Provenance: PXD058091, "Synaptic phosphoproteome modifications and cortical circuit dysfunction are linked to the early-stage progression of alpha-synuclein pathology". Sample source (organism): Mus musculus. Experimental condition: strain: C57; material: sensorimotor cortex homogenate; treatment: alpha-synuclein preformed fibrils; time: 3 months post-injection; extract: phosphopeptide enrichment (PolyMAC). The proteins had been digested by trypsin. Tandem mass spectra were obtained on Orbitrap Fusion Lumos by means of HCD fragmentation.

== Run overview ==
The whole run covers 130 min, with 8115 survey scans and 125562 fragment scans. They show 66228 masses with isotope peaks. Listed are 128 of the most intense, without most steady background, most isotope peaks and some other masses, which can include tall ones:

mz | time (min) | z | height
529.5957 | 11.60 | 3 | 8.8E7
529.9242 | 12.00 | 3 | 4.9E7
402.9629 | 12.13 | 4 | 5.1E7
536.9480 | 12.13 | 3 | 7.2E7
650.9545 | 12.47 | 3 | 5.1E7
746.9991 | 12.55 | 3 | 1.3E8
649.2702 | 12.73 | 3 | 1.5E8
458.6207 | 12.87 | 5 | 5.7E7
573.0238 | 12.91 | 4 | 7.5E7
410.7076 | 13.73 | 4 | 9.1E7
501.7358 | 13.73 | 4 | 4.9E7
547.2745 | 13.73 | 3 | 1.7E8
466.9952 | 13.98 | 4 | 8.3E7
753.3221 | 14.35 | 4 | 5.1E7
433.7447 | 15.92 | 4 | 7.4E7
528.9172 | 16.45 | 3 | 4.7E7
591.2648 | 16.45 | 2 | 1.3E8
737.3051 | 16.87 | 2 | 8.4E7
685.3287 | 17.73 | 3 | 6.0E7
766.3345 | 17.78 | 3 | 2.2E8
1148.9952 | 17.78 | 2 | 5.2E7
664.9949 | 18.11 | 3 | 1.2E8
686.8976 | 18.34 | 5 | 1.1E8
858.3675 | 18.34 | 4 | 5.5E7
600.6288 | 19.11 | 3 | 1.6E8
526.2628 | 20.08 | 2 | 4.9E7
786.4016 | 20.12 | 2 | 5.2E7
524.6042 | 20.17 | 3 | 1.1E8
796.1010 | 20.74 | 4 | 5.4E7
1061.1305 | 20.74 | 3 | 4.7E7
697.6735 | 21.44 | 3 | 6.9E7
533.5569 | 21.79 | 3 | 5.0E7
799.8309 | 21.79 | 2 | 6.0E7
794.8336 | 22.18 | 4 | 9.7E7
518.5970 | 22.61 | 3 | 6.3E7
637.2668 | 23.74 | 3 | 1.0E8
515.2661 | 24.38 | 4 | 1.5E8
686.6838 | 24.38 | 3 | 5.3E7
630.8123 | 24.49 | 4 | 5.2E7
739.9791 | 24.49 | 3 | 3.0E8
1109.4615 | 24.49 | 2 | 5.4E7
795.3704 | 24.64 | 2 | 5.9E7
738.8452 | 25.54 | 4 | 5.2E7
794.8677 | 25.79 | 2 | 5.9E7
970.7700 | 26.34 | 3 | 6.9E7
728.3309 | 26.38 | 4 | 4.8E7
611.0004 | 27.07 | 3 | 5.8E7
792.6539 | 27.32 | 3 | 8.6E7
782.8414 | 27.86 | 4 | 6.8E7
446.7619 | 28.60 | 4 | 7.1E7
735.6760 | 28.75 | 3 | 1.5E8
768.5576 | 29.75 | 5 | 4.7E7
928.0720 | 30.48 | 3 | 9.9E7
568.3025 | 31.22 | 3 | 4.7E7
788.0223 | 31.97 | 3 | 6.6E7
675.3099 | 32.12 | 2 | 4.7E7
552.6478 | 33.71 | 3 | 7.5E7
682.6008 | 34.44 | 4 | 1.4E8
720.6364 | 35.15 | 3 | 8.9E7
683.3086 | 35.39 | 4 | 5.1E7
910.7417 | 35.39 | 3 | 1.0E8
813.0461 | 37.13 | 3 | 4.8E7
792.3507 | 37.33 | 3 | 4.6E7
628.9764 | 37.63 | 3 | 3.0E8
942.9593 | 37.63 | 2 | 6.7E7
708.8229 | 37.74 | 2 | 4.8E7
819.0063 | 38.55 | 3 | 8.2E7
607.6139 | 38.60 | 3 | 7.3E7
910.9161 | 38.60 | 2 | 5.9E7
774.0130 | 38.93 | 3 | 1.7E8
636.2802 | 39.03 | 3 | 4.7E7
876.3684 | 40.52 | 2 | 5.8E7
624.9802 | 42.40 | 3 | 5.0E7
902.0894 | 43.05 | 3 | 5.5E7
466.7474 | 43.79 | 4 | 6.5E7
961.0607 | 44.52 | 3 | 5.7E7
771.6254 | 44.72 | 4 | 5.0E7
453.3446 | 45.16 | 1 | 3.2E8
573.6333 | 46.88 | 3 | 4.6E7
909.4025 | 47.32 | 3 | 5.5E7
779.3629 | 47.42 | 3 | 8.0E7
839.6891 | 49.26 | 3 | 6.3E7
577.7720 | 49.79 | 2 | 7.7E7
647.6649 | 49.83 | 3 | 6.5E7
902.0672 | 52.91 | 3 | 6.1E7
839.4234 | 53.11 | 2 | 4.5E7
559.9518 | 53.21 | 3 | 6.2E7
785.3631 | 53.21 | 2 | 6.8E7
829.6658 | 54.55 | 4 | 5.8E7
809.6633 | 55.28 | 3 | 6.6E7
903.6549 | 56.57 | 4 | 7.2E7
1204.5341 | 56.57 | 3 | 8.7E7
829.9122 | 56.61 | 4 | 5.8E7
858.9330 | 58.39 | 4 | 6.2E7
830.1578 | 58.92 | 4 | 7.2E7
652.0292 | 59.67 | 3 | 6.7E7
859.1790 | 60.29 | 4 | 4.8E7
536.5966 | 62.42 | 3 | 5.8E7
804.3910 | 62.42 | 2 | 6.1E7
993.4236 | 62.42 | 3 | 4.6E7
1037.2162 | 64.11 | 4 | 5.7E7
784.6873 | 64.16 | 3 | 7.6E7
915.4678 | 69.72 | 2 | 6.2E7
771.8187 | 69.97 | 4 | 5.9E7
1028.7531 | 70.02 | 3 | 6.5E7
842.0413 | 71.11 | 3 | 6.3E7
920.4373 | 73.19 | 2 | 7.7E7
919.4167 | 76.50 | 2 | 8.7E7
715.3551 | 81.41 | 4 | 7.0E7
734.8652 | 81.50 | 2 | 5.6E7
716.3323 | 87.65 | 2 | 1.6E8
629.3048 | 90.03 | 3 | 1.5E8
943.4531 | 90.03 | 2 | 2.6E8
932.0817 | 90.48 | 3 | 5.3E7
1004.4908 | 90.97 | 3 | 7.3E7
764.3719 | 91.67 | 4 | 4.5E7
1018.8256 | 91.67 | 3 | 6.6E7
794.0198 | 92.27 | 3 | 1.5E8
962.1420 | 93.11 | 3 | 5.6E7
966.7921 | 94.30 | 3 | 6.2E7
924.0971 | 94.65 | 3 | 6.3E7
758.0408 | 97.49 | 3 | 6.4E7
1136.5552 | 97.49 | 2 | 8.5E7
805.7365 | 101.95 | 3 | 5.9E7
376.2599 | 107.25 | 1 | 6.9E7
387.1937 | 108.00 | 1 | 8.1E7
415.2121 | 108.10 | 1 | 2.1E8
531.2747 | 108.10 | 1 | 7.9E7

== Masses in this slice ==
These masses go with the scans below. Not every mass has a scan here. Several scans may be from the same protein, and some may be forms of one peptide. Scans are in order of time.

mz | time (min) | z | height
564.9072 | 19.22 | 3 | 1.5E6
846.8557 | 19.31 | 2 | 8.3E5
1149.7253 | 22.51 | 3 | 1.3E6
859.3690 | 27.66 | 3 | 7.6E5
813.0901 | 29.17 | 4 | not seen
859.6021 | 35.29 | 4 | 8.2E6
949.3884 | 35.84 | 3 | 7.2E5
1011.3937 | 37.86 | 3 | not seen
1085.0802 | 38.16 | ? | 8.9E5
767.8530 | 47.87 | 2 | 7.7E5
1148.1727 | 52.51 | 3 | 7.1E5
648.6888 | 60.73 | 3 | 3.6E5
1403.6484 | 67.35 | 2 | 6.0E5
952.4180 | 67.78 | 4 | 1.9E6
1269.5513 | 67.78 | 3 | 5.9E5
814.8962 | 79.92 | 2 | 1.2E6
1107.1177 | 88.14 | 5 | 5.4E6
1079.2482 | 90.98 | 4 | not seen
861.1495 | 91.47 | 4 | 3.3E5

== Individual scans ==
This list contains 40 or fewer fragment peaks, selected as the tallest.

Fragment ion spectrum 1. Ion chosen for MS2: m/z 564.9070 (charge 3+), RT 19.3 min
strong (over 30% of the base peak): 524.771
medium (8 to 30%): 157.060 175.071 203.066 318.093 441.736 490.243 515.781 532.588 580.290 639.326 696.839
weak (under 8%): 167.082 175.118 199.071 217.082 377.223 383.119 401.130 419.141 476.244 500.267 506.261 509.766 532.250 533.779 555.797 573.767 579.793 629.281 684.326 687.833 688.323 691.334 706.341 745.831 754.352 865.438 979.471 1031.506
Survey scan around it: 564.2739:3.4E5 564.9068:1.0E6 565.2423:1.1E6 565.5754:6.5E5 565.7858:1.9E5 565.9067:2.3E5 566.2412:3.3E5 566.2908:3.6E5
Peak identities:
y1	175.118
y4	500.267
y7 2+	441.736
y9 2+	573.767
y11 2+	688.323
y12 2+	745.831
b2	203.066
b3	318.093
b4	419.141
y7-NH3	865.438
y8-H3PO4 2+	476.244
y9-H3PO4 2+	524.771
y10-NH3 2+	629.281
y11-H3PO4 2+	639.326
y12-H3PO4 2+	696.839
y13-H3PO4 2+	754.352
b4-H2O	401.130
a2	175.071
parent-H3PO4 3+	532.250
internal-DT-H2O	199.071
internal-DT	217.082
Plausible peptides: {"SDDTQPS[+79.9663]PERPMPR": "very high, 99%"}
From: RIMS-binding protein 2 (Rimbp2, A0A571BDA2)

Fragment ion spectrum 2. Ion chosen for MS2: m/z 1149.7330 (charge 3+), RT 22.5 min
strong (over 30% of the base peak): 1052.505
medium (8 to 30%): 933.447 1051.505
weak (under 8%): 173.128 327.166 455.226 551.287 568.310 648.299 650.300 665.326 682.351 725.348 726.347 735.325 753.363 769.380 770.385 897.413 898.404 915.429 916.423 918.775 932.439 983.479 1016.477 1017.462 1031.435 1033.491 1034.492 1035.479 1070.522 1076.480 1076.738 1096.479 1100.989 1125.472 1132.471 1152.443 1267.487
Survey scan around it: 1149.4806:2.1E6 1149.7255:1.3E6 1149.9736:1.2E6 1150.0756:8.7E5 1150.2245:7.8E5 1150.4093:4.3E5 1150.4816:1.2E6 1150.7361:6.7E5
Peak identities:
y6	650.300
y10	1152.443
y11	1267.487
b6-H2O	682.351
b7-H3PO4	769.380
b8-H3PO4	898.404
Plausible peptides: {"IAKEEES[+79.9663]EEES[+79.9663]NEEEEEDDEEESESEAK": "low, 55%", "anything else": "low, 45%"}
From: SWI/SNF-related matrix-associated actin-dependent regulator of chromatin subfamily A member 2 (Smarca2, Q6DIC0), if the peptide is right

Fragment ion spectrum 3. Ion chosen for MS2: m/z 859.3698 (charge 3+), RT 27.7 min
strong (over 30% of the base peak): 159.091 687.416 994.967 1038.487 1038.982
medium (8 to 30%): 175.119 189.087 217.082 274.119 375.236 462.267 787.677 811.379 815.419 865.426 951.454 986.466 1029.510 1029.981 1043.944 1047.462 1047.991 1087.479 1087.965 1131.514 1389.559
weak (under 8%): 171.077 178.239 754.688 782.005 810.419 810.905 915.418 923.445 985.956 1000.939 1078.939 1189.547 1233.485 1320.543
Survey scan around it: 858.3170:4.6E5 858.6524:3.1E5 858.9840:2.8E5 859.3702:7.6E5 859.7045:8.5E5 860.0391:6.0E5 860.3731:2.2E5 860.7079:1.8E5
Peak identities:
y1	175.119
y3	375.236
y4	462.267
y6	687.416
y20 2+	1043.944
y21 2+	1087.479
b2	217.082
y17-H3PO4 2+	865.426
y19-H3PO4 2+	951.454
y20-H3PO4 2+	994.967
y21-H3PO4 2+	1038.487
y22-H3PO4 2+	1131.514
a2	189.087
internal-WS	274.119
Imm-W	159.091
y21-H3PO4 2+ isotope	1038.982
Plausible peptides: {"TDWSSGDASRPSSDSADS[+79.9663]PKSSLR": "low, 45%", "TDWSSGDASRPSS[+79.9663]DSADSPKSSLR": "very low, 15%", "TDWSSGDASRPSSDS[+79.9663]ADSPKSSLR": "very low, 15%", "TDWSSGDAS[+79.9663]RPSSDSADSPKSSLR": "very low, 10%", "anything else": "very low, 15%"}
The peaks do not settle the modification site.
From: Rho guanine nucleotide exchange factor 12 (Arhgef12, Q8R4H2), if the peptide is right

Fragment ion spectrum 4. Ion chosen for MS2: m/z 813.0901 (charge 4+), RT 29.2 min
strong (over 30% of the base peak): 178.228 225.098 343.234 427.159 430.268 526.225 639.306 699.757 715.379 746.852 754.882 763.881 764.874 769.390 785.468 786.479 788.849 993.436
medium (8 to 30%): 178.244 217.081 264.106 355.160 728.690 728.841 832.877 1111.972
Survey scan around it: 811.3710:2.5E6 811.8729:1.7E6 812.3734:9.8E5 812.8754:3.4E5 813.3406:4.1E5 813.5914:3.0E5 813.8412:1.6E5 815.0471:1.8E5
Peak identities:
y3	343.234
y4	430.268
y13 2+	728.841
b2	225.098
b4	427.159
b5	526.225
b6	639.306
Plausible peptides: {"HSSDVLKEES[+79.9663]EDDQNHSDEDNTEVSPVK": "moderate, 65%", "HSSDVLKEESEDDQNHS[+79.9663]DEDNTEVSPVK": "very low, 15%", "HSSDVLKEESEDDQNHSDEDNT[+79.9663]EVSPVK": "very low, 5%"}
The peaks do not settle the modification site.
From: Ras-specific guanine nucleotide-releasing factor 1 (Rasgrf1, P27671)

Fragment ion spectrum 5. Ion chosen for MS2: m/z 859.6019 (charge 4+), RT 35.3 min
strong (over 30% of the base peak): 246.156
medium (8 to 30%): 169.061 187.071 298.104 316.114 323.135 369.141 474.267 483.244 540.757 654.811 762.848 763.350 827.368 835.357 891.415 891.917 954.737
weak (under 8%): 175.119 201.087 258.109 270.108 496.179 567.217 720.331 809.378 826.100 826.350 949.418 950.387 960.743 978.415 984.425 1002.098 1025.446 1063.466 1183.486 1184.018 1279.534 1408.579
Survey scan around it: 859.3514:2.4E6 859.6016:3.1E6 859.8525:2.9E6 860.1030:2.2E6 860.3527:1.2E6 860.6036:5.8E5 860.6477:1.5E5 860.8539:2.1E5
Peak identities:
y1	175.119
y2	246.156
y4	474.267
y7	809.378
y8 2+	483.244
y9 2+	540.757
y11 2+	654.811
y13 2+	762.848
y14 2+	827.368
y15 2+	891.415
b2	187.071
b3	316.114
b2-H2O	169.061
b3-H2O	298.104
b4-H2O	369.141
internal-EA	201.087
internal-GEA	258.109
y13 2+ isotope	763.350
y15 2+ isotope	891.917
Plausible peptides: {"EGEAAGGDHETES[+79.9663]TSDKETDIDDRYGDLDAR selected as M+1": "very low, 30%", "EGEAAGGDHETESTS[+79.9663]DKETDIDDRYGDLDAR selected as M+1": "very low, 20%", "EGEAAGGDHET[+79.9663]ESTSDKETDIDDRYGDLDAR selected as M+1": "very low, 20%", "EGEAAGGDHETEST[+79.9663]SDKETDIDDRYGDLDAR selected as M+1": "very low, 15%"}
The peaks do not settle the modification site.
From: Phosphatidate cytidylyltransferase 1 (Cds1, P98191)

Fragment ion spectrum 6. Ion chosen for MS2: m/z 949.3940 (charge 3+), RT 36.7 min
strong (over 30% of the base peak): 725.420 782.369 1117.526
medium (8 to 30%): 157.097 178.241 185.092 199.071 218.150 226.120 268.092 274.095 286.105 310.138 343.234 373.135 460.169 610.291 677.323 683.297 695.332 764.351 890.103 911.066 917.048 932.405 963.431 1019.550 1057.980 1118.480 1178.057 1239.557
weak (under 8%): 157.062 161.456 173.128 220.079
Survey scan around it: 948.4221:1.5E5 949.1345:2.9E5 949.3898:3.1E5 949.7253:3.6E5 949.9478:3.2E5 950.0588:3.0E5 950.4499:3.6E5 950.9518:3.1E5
Peak identities:
y2	218.150
y8	963.431
y11 2+	677.323
b2	185.092
a2	157.097
Plausible peptides: {"SPDSGLDC[+57.0215]GSEEEESRFSFRSTS[+79.9663]AK selected as M+1": "very low, 25%", "SPDSGLDC[+57.0215]GSEEEESRFSFRS[+79.9663]TSAK selected as M+1": "very low, 10%", "SPDSGLDC[+57.0215]GSEEEESRFS[+79.9663]FRSTSAK selected as M+1": "very low, 10%", "anything else": "low, 55%"}
The peaks do not settle the modification site.
From: RIMS-binding protein 2 (Rimbp2, A0A571BDA2), if the peptide is right

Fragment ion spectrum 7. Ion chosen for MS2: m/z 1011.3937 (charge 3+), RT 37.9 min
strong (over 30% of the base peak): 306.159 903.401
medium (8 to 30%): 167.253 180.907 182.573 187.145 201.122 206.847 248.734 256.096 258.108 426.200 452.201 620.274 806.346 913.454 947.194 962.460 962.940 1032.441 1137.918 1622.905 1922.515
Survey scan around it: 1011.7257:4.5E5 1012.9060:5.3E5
Peak identities:
y2	306.159
y5	620.274
y7	806.346
y8	903.401
y8 2+	452.201
y9	1032.441
b5-H2O	426.200
a2	201.122
internal-GEA	258.108
Plausible peptides: {"DLGSAAAS[+79.9663]GESAGGGDGGSDTAEEPGEAQDMR": "very low, 15%", "DLGSAAASGES[+79.9663]AGGGDGGSDTAEEPGEAQDMR": "very low, 10%", "DLGSAAASGESAGGGDGGS[+79.9663]DTAEEPGEAQDMR": "very low, 10%", "DLGS[+79.9663]AAASGESAGGGDGGSDTAEEPGEAQDMR": "very low, 10%", "anything else": "low, 55%"}
The peaks do not settle the modification site.
From: Isoform 2 of Rho guanine nucleotide exchange factor 17 (Arhgef17, Q80U35-2), if the peptide is right

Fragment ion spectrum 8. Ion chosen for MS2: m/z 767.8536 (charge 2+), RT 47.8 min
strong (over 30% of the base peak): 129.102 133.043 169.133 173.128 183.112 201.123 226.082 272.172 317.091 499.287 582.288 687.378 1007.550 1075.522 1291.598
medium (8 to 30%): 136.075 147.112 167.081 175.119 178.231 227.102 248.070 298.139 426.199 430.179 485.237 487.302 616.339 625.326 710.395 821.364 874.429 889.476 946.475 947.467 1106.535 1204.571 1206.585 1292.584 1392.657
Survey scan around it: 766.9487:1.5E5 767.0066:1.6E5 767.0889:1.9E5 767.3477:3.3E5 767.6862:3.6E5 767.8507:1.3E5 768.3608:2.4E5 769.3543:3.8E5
Peak identities:
y5	485.237
y6	582.288
y10	1007.550
b2	248.070
b3-H3PO4	317.091
b4-H3PO4	430.179
Imm-C(cam)	133.043
Plausible peptides: {"SC[+57.0215]S[+79.9663]IPSIKPPPGTN": "high, 85%", "anything else": "very low, 15%"}
From: Keratin-like protein KRT222 (Krt222, Q8CCX5) (or a close relative)

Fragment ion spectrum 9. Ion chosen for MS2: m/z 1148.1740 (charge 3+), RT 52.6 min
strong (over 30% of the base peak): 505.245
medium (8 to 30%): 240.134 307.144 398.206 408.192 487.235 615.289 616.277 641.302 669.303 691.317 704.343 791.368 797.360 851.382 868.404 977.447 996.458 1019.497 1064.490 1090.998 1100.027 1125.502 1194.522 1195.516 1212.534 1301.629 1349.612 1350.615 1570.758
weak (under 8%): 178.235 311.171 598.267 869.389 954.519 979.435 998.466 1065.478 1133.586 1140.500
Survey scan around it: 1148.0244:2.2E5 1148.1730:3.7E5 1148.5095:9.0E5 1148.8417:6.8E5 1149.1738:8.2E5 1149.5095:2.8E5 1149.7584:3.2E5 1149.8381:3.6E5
Peak identities:
y2	307.144
y3	408.192
y4	505.245
y6	704.343
y7	791.368
y8	977.447
y9	1064.490
y12	1349.612
b6	669.303
b7	797.360
b8	868.404
b9	996.458
b10	1125.502
b11	1212.534
y4-H2O	487.235
y5-H2O	615.289
y5-NH3	616.277
b8-NH3	851.382
b9-NH3	979.435
b11-H2O	1194.522
b11-NH3	1195.516
internal-PAA	240.134
internal-PAAA	311.171
internal-AQPT	398.206
y12 isotope	1350.615
Plausible peptides: {"C[+57.0215]PSPNLQAQESPAAATTTTS[+79.9663]PTSSWSAQPTC[+57.0215]K": "low, 55%", "C[+57.0215]PSPNLQAQESPAAATTTT[+79.9663]SPTSSWSAQPTC[+57.0215]K": "very low, 10%", "C[+57.0215]PSPNLQAQESPAAATTT[+79.9663]TSPTSSWSAQPTC[+57.0215]K": "very low, 10%", "C[+57.0215]PSPNLQAQESPAAATT[+79.9663]TTSPTSSWSAQPTC[+57.0215]K": "very low, 5%", "anything else": "very low, 20%"}
The peaks do not settle the modification site.
From: Phosphatidylinositol 4,5-bisphosphate 5-phosphatase A (Inpp5j, P59644), if the peptide is right

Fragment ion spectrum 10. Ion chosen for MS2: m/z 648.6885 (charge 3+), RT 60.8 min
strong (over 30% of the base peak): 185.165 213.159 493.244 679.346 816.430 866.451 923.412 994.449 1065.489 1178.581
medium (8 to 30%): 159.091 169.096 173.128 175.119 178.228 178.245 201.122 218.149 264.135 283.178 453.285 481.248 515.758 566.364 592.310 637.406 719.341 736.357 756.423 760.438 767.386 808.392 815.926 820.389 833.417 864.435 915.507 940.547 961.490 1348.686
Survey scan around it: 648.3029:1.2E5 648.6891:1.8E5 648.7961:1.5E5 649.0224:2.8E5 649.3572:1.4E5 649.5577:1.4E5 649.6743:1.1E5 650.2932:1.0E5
Peak identities:
y2	218.149
y5	493.244
y6	592.310
y7	679.346
y8	808.392
y9	923.412
y10	994.449
y11	1065.489
y12	1178.581
y14	1348.686
y17 2+	815.926
y18 2+	866.451
b2	213.159
y2-NH3	201.122
a2	185.165
internal-PGK	283.178
internal-PGKGIL	566.364
Plausible peptides: {"IVTPGKGILAADESVGSMAK": "very high, 99%"}
From: Fructose-bisphosphate aldolase C (Aldoc, P05063)

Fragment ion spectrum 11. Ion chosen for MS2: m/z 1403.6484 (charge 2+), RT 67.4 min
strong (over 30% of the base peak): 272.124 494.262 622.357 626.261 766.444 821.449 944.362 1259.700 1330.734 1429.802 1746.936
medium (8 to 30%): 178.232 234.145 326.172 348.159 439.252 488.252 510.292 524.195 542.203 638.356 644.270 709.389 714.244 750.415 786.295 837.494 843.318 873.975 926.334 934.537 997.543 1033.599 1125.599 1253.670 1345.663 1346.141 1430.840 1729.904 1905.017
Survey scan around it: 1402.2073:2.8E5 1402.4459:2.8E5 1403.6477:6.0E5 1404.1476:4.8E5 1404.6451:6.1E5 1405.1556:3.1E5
Peak identities:
y2	234.145
y4	494.262
y5	622.357
y6	750.415
y7	821.449
y8	934.537
y9	1033.599
y11	1259.700
y12	1330.734
y13	1429.802
y16	1746.936
y16 2+	873.975
y18	1905.017
b3	272.124
y16-NH3	1729.904
b7-H3PO4	644.270
internal-PEV	326.172
internal-PEVL	439.252
internal-PGYVA	488.252
internal-PEVLA	510.292
internal-PEVLAQ	638.356
Plausible peptides: {"GDVMS[+79.9663]TAC[+57.0215]GTPGYVAPEVLAQKPYSK": "low, 55%", "GDVMST[+79.9663]AC[+57.0215]GTPGYVAPEVLAQKPYSK": "very low, 35%", "GDVMSTAC[+57.0215]GT[+79.9663]PGYVAPEVLAQKPYSK": "very low, 10%"}
The peaks do not settle the modification site.
From: calcium/calmodulin-dependent protein kinase (Camk1d, Q3UH04)

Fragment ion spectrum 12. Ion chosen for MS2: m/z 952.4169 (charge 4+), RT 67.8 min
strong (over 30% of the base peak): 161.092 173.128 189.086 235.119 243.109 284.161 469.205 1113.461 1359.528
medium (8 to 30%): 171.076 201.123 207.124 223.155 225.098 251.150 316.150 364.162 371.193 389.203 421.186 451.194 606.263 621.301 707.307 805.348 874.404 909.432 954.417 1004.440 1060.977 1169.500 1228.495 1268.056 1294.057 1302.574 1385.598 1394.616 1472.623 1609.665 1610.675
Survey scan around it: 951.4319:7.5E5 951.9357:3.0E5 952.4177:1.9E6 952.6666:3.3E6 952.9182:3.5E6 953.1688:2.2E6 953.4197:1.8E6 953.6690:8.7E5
Peak identities:
y2	243.109
y4	469.205
y5	606.263
y6	707.307
y9	1113.461
y10	1228.495
y11	1359.528
y12	1472.623
y13	1609.665
y13 2+	805.348
y16 2+	954.417
y18 2+	1060.977
b2	189.086
b4	389.203
y2-H2O	225.098
y4-H2O	451.194
b2-H2O	171.076
b3-H2O	284.161
b4-H2O	371.193
a2	161.092
internal-SL-CO	173.128
internal-SL	201.123
internal-PH-CO	207.124
internal-LH-CO	223.155
internal-PH	235.119
internal-LH	251.150
internal-SLD	316.150
internal-HPE	364.162
internal-DAPH	421.186
y13 isotope	1610.675
Plausible peptides: {"TSLSLDAPHPSS[+79.9663]PNSDNVGQLHIMDYNETHPEHS": "moderate, 65%", "TSLSLDAPHPS[+79.9663]SPNSDNVGQLHIMDYNETHPEHS": "very low, 15%", "TSLSLDAPHPSSPNS[+79.9663]DNVGQLHIMDYNETHPEHS": "very low, 10%"}
The peaks do not settle the modification site.
From: Hamartin (Tsc1, Q9EP53)

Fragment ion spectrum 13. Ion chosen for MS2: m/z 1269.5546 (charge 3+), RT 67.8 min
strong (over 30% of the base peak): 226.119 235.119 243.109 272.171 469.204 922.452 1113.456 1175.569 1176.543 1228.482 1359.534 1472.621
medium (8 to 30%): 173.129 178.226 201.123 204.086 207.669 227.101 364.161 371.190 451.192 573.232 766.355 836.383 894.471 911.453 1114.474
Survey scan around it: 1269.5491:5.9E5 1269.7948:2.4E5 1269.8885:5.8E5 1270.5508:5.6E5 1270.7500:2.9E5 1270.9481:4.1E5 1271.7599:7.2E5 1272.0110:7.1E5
Peak identities:
y2	243.109
y4	469.204
y9	1113.456
y10	1228.482
y11	1359.534
y12	1472.621
b9	922.452
y4-H2O	451.192
b4-H2O	371.190
b12-H3PO4	1175.569
a9	894.471
internal-SL-CO	173.129
internal-SL	201.123
internal-PE	227.101
internal-PH	235.119
internal-HPE	364.161
Plausible peptides: {"TSLSLDAPHPSS[+79.9663]PNSDNVGQLHIMDYNETHPEHS": "low, 40%", "TSLSLDAPHPS[+79.9663]SPNSDNVGQLHIMDYNETHPEHS": "very low, 10%", "anything else": "low, 50%"}
The peaks do not settle the modification site.
From: Hamartin (Tsc1, Q9EP53), if the peptide is right

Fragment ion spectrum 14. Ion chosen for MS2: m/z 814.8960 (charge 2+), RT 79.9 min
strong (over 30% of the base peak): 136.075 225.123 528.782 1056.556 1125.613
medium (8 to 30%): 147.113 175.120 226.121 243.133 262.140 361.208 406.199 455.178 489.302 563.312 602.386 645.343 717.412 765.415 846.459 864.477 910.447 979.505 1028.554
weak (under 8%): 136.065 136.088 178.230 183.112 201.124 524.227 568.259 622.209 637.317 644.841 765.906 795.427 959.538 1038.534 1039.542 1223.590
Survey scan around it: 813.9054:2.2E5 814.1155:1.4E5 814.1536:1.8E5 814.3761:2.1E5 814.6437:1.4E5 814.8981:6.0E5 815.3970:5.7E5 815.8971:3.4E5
Peak identities:
y1	147.113
y2	262.140
y3	361.208
y4	489.302
y5	602.386
y6	717.412
y7	846.459
y8	959.538
y10	1223.590
b2	243.133
b3	406.199
y9-H3PO4	1028.554
y10-H3PO4	1125.613
y10-H3PO4 2+	563.312
y11-H3PO4 2+	644.841
b2-H2O	225.123
parent-H3PO4 2+	765.906
internal-PS[+79.9663]LED	622.209
Imm-Y	136.075
y11-H3PO4 2+ isotope	645.343
Plausible peptides: {"[+42.0106]-SLYPS[+79.9663]LEDLKVDK": "very high, 99%"}
From: Syntenin-1 (Sdcbp, O08992)

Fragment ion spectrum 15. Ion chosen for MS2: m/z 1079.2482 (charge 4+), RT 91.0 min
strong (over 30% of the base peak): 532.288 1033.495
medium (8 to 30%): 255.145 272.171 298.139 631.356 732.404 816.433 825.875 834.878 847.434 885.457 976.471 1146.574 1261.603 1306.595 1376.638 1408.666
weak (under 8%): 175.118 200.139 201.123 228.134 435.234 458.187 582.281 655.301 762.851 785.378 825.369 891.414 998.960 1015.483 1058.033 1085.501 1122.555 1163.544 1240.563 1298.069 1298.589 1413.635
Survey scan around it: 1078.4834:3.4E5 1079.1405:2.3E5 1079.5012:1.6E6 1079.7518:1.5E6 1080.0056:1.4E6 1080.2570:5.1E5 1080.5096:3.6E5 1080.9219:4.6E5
Peak identities:
y1	175.118
y2	272.171
y3	435.234
y4	532.288
y5	631.356
y6	732.404
y7	847.434
y8	976.471
y9	1033.495
y10	1146.574
y11	1261.603
y12	1376.638
b7	816.433
b11 2+	655.301
b12	1408.666
b18 2+	998.960
b25 2+	1306.595
y2-NH3	255.145
y9-H2O	1015.483
b3-H2O	298.139
b8-H3PO4	885.457
b10-H2O	1163.544
b15-H3PO4 2+	785.378
b15-H2O 2+	825.369
b15-NH3 2+	825.875
b24-NH3 2+	1240.563
b25-NH3 2+	1298.069
internal-QV-CO	200.139
internal-SI	201.123
internal-QV	228.134
internal-NIDD	458.187
Plausible peptides: {"DSILHLHS[+79.9663]PTQVDSGITDN[+0.9840]GGGTLDVNIDDIGEDTVPYPR": "moderate, 75%", "DSILHLHS[+79.9663]PTQVDSGITDNGGGTLDVN[+0.9840]IDDIGEDTVPYPR": "very low, 10%", "DSILHLHS[+79.9663]PTQVDSGITDNGGGTLDVNIDDIGEDTVPYPR selected as M+1": "very low, 5%"}
The extra dalton could be deamidation or an isotope peak.
From: RIMS-binding protein 2 (Rimbp2, A0A571BDA2)

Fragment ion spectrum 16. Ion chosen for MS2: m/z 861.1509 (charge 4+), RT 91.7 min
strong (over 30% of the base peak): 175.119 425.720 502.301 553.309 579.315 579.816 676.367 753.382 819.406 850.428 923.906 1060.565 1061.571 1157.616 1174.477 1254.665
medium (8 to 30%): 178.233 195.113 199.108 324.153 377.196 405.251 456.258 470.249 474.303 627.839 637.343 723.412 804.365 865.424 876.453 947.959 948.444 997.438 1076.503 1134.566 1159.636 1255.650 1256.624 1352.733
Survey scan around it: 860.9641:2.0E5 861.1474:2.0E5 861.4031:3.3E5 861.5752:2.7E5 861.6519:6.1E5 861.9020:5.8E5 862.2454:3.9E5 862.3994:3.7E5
Peak identities:
y1	175.119
y4	470.249
y6	753.382
y6 2+	377.196
y7	850.428
y7 2+	425.720
y9	1060.565
y10	1157.616
y10 2+	579.315
y11	1254.665
y11 2+	627.839
y12 2+	676.367
y20 2+	1134.566
b11	1174.477
b11-H3PO4	1076.503
internal-PP	195.113
internal-PPE	324.153
internal-PPPL	405.251
internal-PPPPL	502.301
y10 2+ isotope	579.816
y9 isotope	1061.571
Plausible peptides: {"GSSIHS[+79.9663]GPEELPT[+79.9663]PPEPAFPPPPLPPWASHR": "low, 40%", "GSS[+79.9663]IHSGPEELPT[+79.9663]PPEPAFPPPPLPPWASHR": "very low, 30%", "GS[+79.9663]SIHSGPEELPT[+79.9663]PPEPAFPPPPLPPWASHR": "very low, 20%"}
The peaks do not settle the modification site.
From: Rab11 family-interacting protein 5 (Rab11fip5, Q6ZQ33)

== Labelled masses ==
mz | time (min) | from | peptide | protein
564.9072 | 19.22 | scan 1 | SDDTQPS[+79.9663]PERPMPR | Rimbp2
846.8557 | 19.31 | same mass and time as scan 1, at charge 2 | SDDTQPS[+79.9663]PERPMPR | Rimbp2
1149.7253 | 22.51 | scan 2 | IAKEEES[+79.9663]EEES[+79.9663]NEEEEEDDEEESESEAK (uncertain) | Smarca2, if the peptide is right
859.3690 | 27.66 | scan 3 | TDWSSGDASRPSSDSADS[+79.9663]PKSSLR (only a guess) | Arhgef12, if the peptide is right
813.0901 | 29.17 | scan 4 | HSSDVLKEES[+79.9663]EDDQNHSDEDNTEVSPVK (site uncertain) | Rasgrf1
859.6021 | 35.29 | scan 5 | EGEAAGGDHETES[+79.9663]TSDKETDIDDRYGDLDAR selected as M+1 (site uncertain) | Cds1
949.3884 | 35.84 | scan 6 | SPDSGLDC[+57.0215]GSEEEESRFSFRSTS[+79.9663]AK selected as M+1 (only a guess) | Rimbp2, if the peptide is right
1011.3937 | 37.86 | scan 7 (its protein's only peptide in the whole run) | DLGSAAAS[+79.9663]GESAGGGDGGSDTAEEPGEAQDMR (only a guess) | Arhgef17, if the peptide is right (rests on one peptide)
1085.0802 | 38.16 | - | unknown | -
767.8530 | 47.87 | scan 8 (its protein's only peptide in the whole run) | SC[+57.0215]S[+79.9663]IPSIKPPPGTN | Krt222 (or a close relative) (rests on one peptide)
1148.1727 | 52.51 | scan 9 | C[+57.0215]PSPNLQAQESPAAATTTTS[+79.9663]PTSSWSAQPTC[+57.0215]K (uncertain) | Inpp5j, if the peptide is right
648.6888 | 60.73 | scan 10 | IVTPGKGILAADESVGSMAK | Aldoc
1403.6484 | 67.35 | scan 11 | GDVMS[+79.9663]TAC[+57.0215]GTPGYVAPEVLAQKPYSK (site uncertain) | Camk1d
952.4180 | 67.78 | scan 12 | TSLSLDAPHPSS[+79.9663]PNSDNVGQLHIMDYNETHPEHS (site uncertain) | Tsc1
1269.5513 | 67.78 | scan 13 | TSLSLDAPHPSS[+79.9663]PNSDNVGQLHIMDYNETHPEHS (only a guess) | Tsc1, if the peptide is right
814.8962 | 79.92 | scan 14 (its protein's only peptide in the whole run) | [+42.0106]-SLYPS[+79.9663]LEDLKVDK | Sdcbp (rests on one peptide)
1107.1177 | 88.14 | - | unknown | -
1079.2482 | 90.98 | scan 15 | DSILHLHS[+79.9663]PTQVDSGITDN[+0.9840]GGGTLDVNIDDIGEDTVPYPR (uncertain) | Rimbp2
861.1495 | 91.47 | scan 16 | GSSIHS[+79.9663]GPEELPT[+79.9663]PPEPAFPPPPLPPWASHR (site uncertain) | Rab11fip5

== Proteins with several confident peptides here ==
- Scans 1 and 15: 2 peptides of RIMS-binding protein 2 (Rimbp2, A0A571BDA2). These scans cover residues 276-315 and 965-978 of its 1291 residues. Scan 6 may belong here too.